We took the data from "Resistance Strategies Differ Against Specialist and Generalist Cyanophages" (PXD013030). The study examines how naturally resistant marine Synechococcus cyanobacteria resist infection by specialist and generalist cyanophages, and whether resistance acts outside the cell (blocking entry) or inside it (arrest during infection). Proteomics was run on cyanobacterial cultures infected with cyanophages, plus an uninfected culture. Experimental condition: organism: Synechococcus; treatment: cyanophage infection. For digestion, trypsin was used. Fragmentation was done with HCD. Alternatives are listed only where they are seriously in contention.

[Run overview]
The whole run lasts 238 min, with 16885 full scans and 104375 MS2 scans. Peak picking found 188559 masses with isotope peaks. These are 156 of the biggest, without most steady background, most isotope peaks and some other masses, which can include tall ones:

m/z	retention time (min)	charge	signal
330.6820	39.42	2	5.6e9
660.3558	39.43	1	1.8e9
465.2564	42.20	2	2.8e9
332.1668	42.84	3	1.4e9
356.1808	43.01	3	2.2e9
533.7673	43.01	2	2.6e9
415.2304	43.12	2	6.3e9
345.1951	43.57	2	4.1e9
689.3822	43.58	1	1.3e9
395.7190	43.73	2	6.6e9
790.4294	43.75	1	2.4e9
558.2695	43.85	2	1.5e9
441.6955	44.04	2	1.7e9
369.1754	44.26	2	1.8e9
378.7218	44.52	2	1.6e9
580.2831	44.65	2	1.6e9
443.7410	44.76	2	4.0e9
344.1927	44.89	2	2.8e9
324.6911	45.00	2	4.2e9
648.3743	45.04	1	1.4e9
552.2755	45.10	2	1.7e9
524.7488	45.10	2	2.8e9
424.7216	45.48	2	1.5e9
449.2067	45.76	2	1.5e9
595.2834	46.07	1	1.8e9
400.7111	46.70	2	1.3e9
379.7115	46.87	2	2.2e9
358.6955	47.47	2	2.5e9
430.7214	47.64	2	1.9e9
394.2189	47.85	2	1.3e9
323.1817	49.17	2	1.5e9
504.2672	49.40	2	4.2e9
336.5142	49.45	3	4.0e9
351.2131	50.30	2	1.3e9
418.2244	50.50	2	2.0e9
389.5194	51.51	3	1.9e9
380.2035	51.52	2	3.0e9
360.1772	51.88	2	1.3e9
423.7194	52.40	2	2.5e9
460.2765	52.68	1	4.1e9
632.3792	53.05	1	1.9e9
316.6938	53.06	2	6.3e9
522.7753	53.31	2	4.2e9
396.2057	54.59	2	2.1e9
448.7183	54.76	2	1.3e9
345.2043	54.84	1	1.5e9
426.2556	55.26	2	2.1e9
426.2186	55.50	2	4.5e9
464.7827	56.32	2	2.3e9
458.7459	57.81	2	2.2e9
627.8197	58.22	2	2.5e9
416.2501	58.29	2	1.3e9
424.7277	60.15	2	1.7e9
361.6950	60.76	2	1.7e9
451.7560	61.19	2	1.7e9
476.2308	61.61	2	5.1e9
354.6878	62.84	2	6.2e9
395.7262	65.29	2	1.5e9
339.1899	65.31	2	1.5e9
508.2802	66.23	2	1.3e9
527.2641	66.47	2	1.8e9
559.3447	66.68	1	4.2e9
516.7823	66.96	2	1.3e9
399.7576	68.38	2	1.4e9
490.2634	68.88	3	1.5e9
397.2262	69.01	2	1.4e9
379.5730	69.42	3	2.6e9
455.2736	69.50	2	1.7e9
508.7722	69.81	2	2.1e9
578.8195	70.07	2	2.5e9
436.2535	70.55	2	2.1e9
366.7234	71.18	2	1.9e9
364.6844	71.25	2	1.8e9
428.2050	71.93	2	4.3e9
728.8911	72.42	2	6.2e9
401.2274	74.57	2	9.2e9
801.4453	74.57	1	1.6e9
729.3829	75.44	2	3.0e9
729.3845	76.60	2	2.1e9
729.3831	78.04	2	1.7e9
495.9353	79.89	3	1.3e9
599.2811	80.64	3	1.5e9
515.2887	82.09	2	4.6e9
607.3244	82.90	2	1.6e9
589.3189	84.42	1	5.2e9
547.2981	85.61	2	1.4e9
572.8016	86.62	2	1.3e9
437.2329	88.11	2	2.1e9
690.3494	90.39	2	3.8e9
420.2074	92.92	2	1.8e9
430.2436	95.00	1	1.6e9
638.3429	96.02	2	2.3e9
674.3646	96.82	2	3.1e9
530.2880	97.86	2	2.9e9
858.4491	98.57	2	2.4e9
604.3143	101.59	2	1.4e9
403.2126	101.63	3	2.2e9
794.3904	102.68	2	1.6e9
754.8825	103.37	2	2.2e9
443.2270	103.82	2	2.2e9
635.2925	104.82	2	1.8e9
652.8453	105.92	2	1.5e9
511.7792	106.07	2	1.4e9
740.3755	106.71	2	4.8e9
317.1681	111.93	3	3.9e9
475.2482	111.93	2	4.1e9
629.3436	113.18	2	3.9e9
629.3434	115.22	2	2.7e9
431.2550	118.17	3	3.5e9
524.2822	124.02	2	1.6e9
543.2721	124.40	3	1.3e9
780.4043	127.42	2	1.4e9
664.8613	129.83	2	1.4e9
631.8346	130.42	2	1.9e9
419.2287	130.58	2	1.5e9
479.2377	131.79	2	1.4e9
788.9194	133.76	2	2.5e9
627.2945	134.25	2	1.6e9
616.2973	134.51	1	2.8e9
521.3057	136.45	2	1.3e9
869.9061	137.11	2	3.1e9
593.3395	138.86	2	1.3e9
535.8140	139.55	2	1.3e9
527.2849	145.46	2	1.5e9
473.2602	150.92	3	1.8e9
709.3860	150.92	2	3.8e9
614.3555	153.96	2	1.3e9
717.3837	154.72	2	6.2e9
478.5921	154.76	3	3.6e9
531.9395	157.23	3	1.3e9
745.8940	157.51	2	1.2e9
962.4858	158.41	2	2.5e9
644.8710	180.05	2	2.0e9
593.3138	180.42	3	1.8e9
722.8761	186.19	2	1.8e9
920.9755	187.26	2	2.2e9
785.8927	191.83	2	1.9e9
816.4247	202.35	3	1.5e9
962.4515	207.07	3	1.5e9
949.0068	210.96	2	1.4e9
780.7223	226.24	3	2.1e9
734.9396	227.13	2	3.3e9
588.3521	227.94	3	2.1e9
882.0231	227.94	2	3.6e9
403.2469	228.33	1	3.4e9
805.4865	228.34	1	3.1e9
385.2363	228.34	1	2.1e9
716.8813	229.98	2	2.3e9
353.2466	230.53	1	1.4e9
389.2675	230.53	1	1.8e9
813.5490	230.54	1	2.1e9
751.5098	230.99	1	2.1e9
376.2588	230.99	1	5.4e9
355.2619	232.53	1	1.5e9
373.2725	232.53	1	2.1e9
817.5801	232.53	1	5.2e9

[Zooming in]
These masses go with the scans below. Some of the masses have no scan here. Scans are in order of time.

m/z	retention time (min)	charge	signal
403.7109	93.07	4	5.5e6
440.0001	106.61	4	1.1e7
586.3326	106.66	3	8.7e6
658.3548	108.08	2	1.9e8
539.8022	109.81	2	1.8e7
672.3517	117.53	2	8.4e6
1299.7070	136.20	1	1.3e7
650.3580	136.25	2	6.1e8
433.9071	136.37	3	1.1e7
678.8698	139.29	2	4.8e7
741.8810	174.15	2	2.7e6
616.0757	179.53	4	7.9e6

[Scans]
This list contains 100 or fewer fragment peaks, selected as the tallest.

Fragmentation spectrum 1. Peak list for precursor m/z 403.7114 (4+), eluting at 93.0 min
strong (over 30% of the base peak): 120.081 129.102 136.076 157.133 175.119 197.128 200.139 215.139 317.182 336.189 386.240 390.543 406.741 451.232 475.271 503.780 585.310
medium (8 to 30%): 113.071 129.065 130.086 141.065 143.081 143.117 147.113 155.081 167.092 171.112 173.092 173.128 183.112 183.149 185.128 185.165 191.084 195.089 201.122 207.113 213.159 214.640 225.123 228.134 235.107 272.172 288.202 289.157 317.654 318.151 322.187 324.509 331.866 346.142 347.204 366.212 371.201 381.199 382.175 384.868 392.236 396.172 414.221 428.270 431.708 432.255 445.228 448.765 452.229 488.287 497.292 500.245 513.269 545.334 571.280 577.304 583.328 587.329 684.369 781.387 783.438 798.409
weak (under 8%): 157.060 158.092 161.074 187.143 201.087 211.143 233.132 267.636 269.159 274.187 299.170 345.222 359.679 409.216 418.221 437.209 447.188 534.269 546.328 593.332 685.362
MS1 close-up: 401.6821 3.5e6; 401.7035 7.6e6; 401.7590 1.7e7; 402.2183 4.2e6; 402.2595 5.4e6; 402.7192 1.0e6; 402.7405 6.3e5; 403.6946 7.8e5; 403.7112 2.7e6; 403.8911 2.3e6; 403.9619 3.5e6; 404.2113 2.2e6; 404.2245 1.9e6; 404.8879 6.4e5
Assignments: 136.076 imm Y, 158.092 y1-NH3, 175.119 y1, 214.640 y3^2, 215.139 a2, 225.123 b2-H2O, 272.172 y2, 317.182 y8^3, 336.189 y9^3, 371.201 internal VDR, 390.543 y10^3, 406.741 y7^2, 414.221 y11^3, 428.270 y3, 475.271 y8^2, 503.780 y9^2, 585.310 y10^2
Leading candidate: ELEAYGHGLVDRPR (prob. 0.99)

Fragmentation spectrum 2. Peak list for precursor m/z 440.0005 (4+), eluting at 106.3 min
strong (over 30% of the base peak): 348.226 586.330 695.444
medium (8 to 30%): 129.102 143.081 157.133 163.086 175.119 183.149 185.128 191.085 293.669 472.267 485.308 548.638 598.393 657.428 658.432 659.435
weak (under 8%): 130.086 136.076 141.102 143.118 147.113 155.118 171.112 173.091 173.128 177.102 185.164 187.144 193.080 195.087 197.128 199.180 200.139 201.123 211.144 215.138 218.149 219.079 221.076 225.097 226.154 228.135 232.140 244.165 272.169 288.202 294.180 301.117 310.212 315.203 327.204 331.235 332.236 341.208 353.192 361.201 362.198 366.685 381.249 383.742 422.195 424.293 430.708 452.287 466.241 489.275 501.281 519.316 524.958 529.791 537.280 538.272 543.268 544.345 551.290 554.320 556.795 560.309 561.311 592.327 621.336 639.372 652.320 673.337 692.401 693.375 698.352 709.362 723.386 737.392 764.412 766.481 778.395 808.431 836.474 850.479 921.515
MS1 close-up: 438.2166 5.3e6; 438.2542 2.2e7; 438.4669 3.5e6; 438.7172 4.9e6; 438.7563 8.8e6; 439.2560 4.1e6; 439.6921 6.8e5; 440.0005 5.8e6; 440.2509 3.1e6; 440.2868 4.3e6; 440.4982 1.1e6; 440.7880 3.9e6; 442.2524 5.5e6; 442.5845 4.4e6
Assignments: 157.133 a2, 175.119 y1, 185.128 b2, 288.202 y2, 293.669 y6^2, 353.192 y7-H2O^2, 362.198 y7^2, 472.267 y14^3, 489.275 y5, 501.281 y15^3, 524.958 y16^3, 537.280 b6, 548.638 y17^3, 554.320 y11^2, 586.330 y6, 639.372 y13^2, 723.386 y7, 836.474 y8, 921.515 b10
Leading candidate: LAASHGITAVIHPGGSLR (prob. 0.99)

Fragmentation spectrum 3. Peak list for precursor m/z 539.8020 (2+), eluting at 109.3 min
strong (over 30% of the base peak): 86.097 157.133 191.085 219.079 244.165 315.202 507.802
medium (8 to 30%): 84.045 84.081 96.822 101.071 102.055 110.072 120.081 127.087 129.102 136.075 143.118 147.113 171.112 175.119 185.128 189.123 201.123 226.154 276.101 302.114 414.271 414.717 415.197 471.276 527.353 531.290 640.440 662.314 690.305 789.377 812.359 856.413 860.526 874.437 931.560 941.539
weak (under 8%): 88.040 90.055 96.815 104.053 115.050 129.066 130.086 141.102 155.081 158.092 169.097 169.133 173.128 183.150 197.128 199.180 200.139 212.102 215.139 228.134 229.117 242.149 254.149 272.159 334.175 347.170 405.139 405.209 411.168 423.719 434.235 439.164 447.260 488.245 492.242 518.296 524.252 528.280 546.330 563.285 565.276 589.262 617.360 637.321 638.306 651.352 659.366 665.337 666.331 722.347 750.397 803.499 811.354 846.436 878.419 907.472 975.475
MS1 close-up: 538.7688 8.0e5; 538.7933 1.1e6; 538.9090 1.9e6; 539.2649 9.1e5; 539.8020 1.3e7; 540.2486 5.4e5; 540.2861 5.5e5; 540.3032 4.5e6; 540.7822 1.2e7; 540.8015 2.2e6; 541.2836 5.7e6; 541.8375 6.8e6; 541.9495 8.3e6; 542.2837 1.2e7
Assignments: 84.081 imm K-NH3, 86.097 imm L/I, 101.071 internal AG-CO, 104.053 imm M, 129.066 internal AG, 129.102 y1-H2O, 130.086 y1-NH3, 136.075 imm Y, 141.102 internal AP-CO, 143.118 internal VA-CO, 147.113 y1, 155.081 b2-CH4SO, 169.097 internal AP, 171.112 internal VA, 191.085 a2, 212.102 b3-CH4SO, 219.079 b2, 226.154 y2-H2O, 244.165 y2, 276.101 b3, 315.202 y3, 334.175 internal GYI, 411.168 a4, 414.271 y4, 439.164 b4, 447.260 internal GYIL, 507.802 precursor-CH4SO^2, 527.353 y5, 531.290 precursor-NH3^2, 640.440 y6, 665.337 b6, 803.499 y7, 860.526 y8, 931.560 y9
Leading candidate: M(ox)AGYILVAPK (prob. 0.99)

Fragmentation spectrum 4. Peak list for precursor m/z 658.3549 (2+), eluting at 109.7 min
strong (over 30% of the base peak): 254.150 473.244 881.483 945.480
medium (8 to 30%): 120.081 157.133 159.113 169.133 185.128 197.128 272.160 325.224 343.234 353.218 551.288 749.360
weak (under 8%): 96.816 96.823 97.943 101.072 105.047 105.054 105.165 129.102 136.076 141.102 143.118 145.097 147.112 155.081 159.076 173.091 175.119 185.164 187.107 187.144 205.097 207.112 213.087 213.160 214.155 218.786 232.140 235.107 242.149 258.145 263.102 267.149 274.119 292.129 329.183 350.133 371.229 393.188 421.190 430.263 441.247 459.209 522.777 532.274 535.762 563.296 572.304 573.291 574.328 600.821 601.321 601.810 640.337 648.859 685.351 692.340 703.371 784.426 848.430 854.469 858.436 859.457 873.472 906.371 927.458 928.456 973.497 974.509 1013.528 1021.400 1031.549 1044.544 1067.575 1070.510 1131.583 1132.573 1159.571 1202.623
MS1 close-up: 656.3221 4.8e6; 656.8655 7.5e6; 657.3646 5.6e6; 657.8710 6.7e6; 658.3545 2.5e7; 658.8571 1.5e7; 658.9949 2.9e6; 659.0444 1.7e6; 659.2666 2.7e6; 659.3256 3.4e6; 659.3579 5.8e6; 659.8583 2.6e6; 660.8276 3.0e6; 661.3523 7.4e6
Assignments: 157.133 a2, 159.076 internal AS, 159.113 internal SV-CO, 169.133 internal VP-CO, 175.119 y1, 185.128 b2, 187.107 internal SV, 197.128 internal VP, 232.140 y2, 254.150 b3-H2O, 258.145 internal ASV, 272.160 b3, 343.234 a4, 353.218 b4-H2O, 371.229 b4, 441.247 y9-CH4SO^2, 473.244 y9^2, 522.777 y10^2, 563.296 y5, 601.810 y12^2, 692.340 y6, 749.360 y7, 784.426 y8-CH4SO, 848.430 y8, 881.483 y9-CH4SO, 928.456 y9-NH3, 945.480 y9, 1044.544 y10, 1131.583 y11, 1202.623 y12
Leading candidate: IASVPVGEAM(ox)LGR (prob. 0.99)
Another precursor seems to contribute: ALVGTGLETQVAR (2+, m/z 657.87): 574.328 y5, 703.371 y6, 873.472 y8, 1031.549 y10

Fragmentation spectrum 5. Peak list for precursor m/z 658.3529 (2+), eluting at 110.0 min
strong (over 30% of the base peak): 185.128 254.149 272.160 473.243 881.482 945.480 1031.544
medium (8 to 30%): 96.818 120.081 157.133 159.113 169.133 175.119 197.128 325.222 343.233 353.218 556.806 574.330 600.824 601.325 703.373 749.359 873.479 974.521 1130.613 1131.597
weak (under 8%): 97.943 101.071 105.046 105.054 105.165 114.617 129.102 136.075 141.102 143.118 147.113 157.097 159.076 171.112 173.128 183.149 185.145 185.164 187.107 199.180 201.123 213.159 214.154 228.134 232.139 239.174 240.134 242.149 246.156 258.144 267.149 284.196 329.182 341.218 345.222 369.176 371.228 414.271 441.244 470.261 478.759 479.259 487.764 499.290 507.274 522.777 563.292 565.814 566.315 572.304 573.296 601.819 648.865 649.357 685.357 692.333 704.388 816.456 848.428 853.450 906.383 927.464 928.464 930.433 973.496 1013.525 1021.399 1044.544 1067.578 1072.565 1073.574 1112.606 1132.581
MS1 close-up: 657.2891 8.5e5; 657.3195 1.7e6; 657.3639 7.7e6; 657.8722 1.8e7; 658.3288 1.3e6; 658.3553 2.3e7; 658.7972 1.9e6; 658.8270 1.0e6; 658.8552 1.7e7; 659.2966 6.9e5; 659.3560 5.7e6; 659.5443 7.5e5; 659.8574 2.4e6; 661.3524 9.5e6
The same precursor as scan 4 and at about the same time. The peaks in common include that scan's y6, y7, y8, y9, y9^2, y10, y10^2 and y12^2.
Assignments: 129.102 internal VG-CO, 143.118 internal LG-CO, 157.097 internal VG, 157.133 a2, 159.076 internal AS, 159.113 internal SV-CO, 169.133 internal VP-CO, 171.112 internal LG, 175.119 y1, 185.128 b2, 187.107 internal SV, 197.128 internal VP, 232.139 y2, 240.134 internal ASV-H2O, 254.149 b3-H2O, 258.144 internal ASV, 272.160 b3, 343.233 a4, 345.222 y3, 353.218 b4-H2O, 371.228 b4, 441.244 y9-CH4SO^2, 473.243 y9^2, 522.777 y10^2, 563.292 y5, 601.819 y12^2, 685.357 y7-CH4SO, 692.333 y6, 749.359 y7, 848.428 y8, 881.482 y9-CH4SO, 927.464 y9-H2O, 945.480 y9, 1044.544 y10, 1067.578 y11-CH4SO
Leading candidate: IASVPVGEAM(ox)LGR (prob. 0.99)
Another precursor seems to contribute: ALVGTGLETQVAR (2+, m/z 657.87): 246.156 y2, 284.196 b3, 341.218 b4, 499.290 b6, 574.330 y5, 703.373 y6, 816.456 y7, 873.479 y8, 974.521 y9, 1031.544 y10, 1130.613 y11

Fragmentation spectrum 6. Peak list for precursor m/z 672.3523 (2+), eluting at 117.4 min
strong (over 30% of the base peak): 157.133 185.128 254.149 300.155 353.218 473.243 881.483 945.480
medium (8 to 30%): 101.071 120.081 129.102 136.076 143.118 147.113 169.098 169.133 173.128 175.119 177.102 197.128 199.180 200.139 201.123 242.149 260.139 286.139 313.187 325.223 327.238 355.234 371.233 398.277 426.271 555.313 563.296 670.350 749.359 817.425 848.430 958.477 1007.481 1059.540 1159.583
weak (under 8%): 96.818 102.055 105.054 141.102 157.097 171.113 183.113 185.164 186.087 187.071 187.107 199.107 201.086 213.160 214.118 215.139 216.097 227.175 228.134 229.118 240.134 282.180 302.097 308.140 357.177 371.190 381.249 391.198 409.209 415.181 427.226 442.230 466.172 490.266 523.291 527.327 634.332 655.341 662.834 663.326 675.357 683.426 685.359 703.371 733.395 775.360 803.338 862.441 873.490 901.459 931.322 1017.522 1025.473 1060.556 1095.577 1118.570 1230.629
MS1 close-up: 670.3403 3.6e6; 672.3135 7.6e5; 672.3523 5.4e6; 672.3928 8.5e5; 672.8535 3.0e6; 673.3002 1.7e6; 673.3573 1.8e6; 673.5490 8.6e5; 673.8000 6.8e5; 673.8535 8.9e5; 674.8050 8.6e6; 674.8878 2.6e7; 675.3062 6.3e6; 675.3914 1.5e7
Against scan 4, this peptide measures about 27.99 Da heavier. Recurring here: that scan's b2, y1, y5, y7, y8, y9 and y9^2. Shifted by that mass: that scan's b3 to 300.155, y11 to 1159.583.
Assignments: 102.055 imm E, 157.133 a2, 175.119 y1, 185.128 b2, 254.149 internal PVG, 286.139 internal AS(fo)V, 300.155 b3, 353.218 internal VPVG, 357.177 internal VGEA, 473.243 y9^2, 563.296 y5, 685.359 y7-CH4SO, 749.359 y7, 848.430 y8, 881.483 y9-CH4SO, 945.480 y9, 1095.577 y11-CH4SO, 1159.583 y11
Leading candidate: IAS(fo)VPVGEAM(ox)LGR (prob. 0.85)

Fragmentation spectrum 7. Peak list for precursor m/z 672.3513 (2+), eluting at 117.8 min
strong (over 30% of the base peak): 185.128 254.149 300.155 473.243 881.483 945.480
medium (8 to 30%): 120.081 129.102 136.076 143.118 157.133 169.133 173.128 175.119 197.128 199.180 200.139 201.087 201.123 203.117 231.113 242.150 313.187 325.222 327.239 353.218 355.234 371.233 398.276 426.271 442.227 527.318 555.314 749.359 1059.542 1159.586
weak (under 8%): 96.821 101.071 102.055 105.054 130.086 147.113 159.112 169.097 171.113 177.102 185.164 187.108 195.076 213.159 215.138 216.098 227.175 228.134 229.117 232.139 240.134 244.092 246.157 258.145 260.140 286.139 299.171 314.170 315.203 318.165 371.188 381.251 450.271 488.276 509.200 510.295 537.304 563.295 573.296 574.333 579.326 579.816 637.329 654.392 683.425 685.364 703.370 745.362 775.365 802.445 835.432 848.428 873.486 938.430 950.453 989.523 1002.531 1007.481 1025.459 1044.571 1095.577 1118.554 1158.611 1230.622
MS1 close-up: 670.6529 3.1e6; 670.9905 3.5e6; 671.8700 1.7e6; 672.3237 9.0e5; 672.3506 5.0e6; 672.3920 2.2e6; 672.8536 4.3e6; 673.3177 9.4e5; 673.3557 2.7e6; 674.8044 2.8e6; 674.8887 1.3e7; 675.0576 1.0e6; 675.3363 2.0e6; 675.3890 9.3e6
The same precursor as scan 6 and at about the same time. Shared peaks include that scan's b3, y1, y5, y7, y8, y9, y9^2 and y11.
Assignments: 102.055 imm E, 157.133 a2, 175.119 y1, 185.128 b2, 232.139 y2, 254.149 internal PVG, 286.139 internal AS(fo)V, 300.155 b3, 353.218 internal VPVG, 473.243 y9^2, 563.295 y5, 685.364 y7-CH4SO, 749.359 y7, 848.428 y8, 881.483 y9-CH4SO, 945.480 y9, 1095.577 y11-CH4SO, 1159.586 y11, 1230.622 y12
Leading candidate: IAS(fo)VPVGEAM(ox)LGR (prob. 0.85)

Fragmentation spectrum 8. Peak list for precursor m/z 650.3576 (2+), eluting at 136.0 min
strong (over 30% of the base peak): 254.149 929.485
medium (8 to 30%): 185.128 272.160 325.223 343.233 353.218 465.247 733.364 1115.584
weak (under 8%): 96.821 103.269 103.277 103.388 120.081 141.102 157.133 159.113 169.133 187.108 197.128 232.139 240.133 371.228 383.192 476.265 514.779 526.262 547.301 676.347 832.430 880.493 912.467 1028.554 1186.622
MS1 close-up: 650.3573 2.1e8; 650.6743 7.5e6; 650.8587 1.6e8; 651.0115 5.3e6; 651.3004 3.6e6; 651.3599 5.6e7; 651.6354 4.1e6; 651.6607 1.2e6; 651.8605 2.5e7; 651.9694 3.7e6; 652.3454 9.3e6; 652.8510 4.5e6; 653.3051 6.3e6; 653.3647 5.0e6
Compared with scan 5, this peptide measures about 15.99 Da lighter. Shared peaks include scan 5's b2, b3, b4 and y2. Shifted by that mass: scan 5's y5 to 547.301, y6 to 676.347, y7 to 733.364, y8 to 832.430, y9 to 929.485.
Assignments: 157.133 a2, 159.113 internal SV-CO, 169.133 internal VP-CO, 185.128 b2, 187.108 internal SV, 197.128 internal VP, 232.139 y2, 254.149 b3-H2O, 272.160 b3, 343.233 a4, 353.218 b4-H2O, 371.228 b4, 383.192 internal PVGE, 465.247 y9^2, 476.265 y4, 514.779 y10^2, 547.301 y5, 676.347 y6, 733.364 y7, 832.430 y8, 912.467 y9-NH3, 929.485 y9, 1028.554 y10, 1115.584 y11, 1186.622 y12
Leading candidate: IASVPVGEAMLGR (prob. 0.99)

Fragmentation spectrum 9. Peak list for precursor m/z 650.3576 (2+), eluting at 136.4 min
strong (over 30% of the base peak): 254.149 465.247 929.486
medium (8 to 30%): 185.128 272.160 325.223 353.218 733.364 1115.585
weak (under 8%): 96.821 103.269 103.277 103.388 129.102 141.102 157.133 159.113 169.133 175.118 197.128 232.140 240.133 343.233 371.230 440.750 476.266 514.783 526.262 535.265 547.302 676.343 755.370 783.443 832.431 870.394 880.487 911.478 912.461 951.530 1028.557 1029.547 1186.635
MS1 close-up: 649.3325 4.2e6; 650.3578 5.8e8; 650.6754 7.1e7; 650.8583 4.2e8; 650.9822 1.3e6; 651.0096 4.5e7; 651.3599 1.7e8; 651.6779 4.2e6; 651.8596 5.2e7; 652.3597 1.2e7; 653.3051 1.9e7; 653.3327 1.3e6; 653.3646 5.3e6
Same precursor as scan 8 and at about the same time. The peaks in common include scan 8's y7, y8, y9, y9^2, y10, y10^2, y11 and y12.
Assignments: 157.133 a2, 169.133 internal VP-CO, 175.118 y1, 185.128 b2, 197.128 internal VP, 232.140 y2, 254.149 b3-H2O, 272.160 b3, 343.233 a4, 353.218 b4-H2O, 371.230 b4, 465.247 y9^2, 476.266 y4, 514.783 y10^2, 547.302 y5, 676.343 y6, 733.364 y7, 832.431 y8, 911.478 y9-H2O, 912.461 y9-NH3, 929.486 y9, 1028.557 y10, 1115.585 y11, 1186.635 y12
Leading candidate: IASVPVGEAMLGR (prob. 0.99)

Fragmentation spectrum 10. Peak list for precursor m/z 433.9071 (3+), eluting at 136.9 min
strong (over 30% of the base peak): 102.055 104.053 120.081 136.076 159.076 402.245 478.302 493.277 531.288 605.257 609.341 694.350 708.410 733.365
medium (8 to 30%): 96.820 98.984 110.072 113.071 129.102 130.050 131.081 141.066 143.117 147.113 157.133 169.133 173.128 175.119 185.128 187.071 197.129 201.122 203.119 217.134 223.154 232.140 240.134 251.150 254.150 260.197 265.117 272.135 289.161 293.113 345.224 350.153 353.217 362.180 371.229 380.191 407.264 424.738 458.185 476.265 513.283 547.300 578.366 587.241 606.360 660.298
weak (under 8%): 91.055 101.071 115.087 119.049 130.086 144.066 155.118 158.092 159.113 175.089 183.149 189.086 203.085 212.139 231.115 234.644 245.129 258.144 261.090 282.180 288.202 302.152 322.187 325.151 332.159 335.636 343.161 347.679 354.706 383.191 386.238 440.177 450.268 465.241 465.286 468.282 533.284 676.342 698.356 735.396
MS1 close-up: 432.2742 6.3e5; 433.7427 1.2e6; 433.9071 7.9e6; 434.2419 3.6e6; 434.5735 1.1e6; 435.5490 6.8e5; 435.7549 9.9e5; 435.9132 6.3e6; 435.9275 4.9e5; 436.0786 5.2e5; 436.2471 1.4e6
The same neutral mass as scan 8, at another charge. Recurring here: scan 8's b2, b4, y2, y4, y5, y6 and y7.
Assignments: 102.055 imm E, 104.053 imm M, 157.133 a2, 158.092 y1-NH3, 175.119 y1, 185.128 b2, 232.140 y2, 240.134 internal ASV-H2O, 254.150 b3-H2O, 258.144 internal ASV, 302.152 internal MLG, 345.224 y3, 353.217 b4-H2O, 371.229 b4, 383.191 internal PVGE, 450.268 b5-H2O, 468.282 b5, 476.265 y4, 547.300 y5, 606.360 b7-H2O, 676.342 y6, 733.365 y7, 735.396 b8-H2O
Leading candidate: IASVPVGEAMLGR (prob. 0.99)
Another precursor seems to contribute: HLELIYEINR (3+, m/z 433.91): 251.150 b2, 289.161 y2, 380.191 b3, 402.245 y3, 493.277 b4, 531.288 y4, 694.350 y5

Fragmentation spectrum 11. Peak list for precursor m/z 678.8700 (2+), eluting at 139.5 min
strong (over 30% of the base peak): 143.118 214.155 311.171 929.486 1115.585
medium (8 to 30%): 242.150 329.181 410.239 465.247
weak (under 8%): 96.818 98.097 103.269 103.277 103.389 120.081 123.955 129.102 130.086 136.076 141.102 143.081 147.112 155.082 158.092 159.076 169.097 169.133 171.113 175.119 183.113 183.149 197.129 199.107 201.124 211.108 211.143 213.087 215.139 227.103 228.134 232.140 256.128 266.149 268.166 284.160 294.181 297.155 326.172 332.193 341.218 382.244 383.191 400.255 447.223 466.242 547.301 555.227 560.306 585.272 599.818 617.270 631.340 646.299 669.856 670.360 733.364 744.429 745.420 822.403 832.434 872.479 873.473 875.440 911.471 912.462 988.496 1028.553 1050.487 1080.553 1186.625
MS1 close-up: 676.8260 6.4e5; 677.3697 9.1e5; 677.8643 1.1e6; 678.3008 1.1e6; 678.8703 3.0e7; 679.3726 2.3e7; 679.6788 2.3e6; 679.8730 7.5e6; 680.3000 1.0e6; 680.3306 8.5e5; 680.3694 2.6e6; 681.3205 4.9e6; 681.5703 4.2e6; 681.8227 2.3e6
Against scan 8, the neutral mass is about 57.02 Da heavier. Shared peaks include that scan's y5, y7, y8, y9, y9^2, y10, y11 and y12. Moved by the same mass: that scan's b2 to 242.150, b3 to 329.181.
Assignments: 143.118 a1, 158.092 y1-NH3, 159.076 internal AS, 169.133 internal VP-CO, 171.113 b1, 175.119 y1, 197.129 internal VP, 214.155 a2, 232.140 y2, 242.150 b2, 266.149 internal SVP-H2O, 284.160 internal SVP, 311.171 b3-H2O, 329.181 b3, 383.191 internal PVGE, 410.239 b4-H2O, 465.247 y9^2, 547.301 y5, 585.272 internal PVGEAM, 669.856 precursor-H2O^2, 670.360 precursor-NH3^2, 733.364 y7, 832.434 y8, 911.471 y9-H2O, 912.462 y9-NH3, 929.486 y9, 1028.553 y10, 1115.585 y11, 1186.625 y12
Leading candidate: (cam)-IASVPVGEAMLGR (prob. 0.85)

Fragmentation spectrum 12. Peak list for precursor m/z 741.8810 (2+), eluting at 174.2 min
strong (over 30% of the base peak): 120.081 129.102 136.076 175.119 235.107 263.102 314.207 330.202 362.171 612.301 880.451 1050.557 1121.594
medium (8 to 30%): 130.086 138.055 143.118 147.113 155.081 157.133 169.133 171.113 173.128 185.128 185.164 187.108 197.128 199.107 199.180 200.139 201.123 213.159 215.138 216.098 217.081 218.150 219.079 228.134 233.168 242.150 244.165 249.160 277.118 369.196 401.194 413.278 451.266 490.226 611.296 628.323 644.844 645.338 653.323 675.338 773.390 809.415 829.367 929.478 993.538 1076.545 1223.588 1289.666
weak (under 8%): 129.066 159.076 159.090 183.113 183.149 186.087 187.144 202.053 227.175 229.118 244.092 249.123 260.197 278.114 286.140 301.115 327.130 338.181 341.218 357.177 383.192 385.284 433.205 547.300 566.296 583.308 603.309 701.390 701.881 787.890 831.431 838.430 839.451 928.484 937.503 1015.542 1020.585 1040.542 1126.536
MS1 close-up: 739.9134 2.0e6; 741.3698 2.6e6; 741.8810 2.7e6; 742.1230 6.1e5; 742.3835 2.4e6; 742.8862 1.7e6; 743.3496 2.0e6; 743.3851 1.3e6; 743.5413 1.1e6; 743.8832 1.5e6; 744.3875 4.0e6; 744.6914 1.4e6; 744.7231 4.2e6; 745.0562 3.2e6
Assignments: 120.081 imm F, 136.076 imm Y, 175.119 y1, 228.134 internal VAG, 235.107 a2, 242.150 internal AGL, 263.102 b2, 338.181 y2, 341.218 internal LAK(fo), 362.171 b3, 433.205 b4, 451.266 y3, 490.226 b5, 566.296 y4, 603.309 b6, 653.323 y5, 809.415 y6, 880.451 y7, 993.538 y8, 1050.557 y9, 1121.594 y10
Leading candidate: DFVAGLAK(fo)SDLYR (prob. 0.90)

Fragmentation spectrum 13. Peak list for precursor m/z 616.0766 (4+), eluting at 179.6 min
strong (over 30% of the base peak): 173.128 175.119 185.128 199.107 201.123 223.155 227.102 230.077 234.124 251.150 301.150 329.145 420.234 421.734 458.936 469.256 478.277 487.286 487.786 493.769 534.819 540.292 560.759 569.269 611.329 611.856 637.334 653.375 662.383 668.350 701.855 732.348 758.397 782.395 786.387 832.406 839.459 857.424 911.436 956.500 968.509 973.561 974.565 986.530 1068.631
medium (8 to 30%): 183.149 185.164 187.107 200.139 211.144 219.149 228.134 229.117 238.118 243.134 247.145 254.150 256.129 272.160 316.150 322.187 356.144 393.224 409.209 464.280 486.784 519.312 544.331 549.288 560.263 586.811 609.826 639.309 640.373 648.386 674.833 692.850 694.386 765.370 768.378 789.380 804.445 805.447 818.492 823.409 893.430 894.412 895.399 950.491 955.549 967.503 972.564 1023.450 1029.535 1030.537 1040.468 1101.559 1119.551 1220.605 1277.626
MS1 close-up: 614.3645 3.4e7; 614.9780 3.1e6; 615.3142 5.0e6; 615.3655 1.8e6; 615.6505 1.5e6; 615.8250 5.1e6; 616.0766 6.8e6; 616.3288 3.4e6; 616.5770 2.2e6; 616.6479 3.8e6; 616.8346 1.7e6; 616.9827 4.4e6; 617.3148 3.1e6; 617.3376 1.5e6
Assignments: 175.119 y1, 223.155 a2, 238.118 internal PGT-H2O, 251.150 b2, 256.129 internal PGT, 322.187 y2, 356.144 internal PEE, 393.224 b7^2, 421.734 b8^2, 469.256 y3, 478.277 b4, 534.819 b10^2, 540.292 y4, 560.263 y10-H2O^2, 560.759 y10-NH3^2, 569.269 y10^2, 611.329 y5, 611.856 b12^2, 648.386 b6, 653.375 b13-H2O^2, 662.383 b13^2, 668.350 y6, 765.370 y7-NH3, 782.395 y7, 893.430 y8-H2O, 894.412 y8-NH3, 911.436 y8, 955.549 b9, 1023.450 y9-NH3, 1068.631 b10
Leading candidate: HILNLGHGILPGTPEENGAAFFR via the M+1 peak (prob. 0.99)

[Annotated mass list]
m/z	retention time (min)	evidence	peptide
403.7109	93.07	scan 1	ELEAYGHGLVDRPR
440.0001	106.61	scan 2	LAASHGITAVIHPGGSLR
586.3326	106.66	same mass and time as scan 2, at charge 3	LAASHGITAVIHPGGSLR
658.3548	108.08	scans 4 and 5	IASVPVGEAM(ox)LGR
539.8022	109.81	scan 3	M(ox)AGYILVAPK
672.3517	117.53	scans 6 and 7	IAS(fo)VPVGEAM(ox)LGR
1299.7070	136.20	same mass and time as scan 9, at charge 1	IASVPVGEAMLGR
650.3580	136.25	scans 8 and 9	IASVPVGEAMLGR
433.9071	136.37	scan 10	IASVPVGEAMLGR
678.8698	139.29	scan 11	(cam)-IASVPVGEAMLGR
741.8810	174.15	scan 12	DFVAGLAK(fo)SDLYR
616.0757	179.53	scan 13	HILNLGHGILPGTPEENGAAFFR via the M+1 peak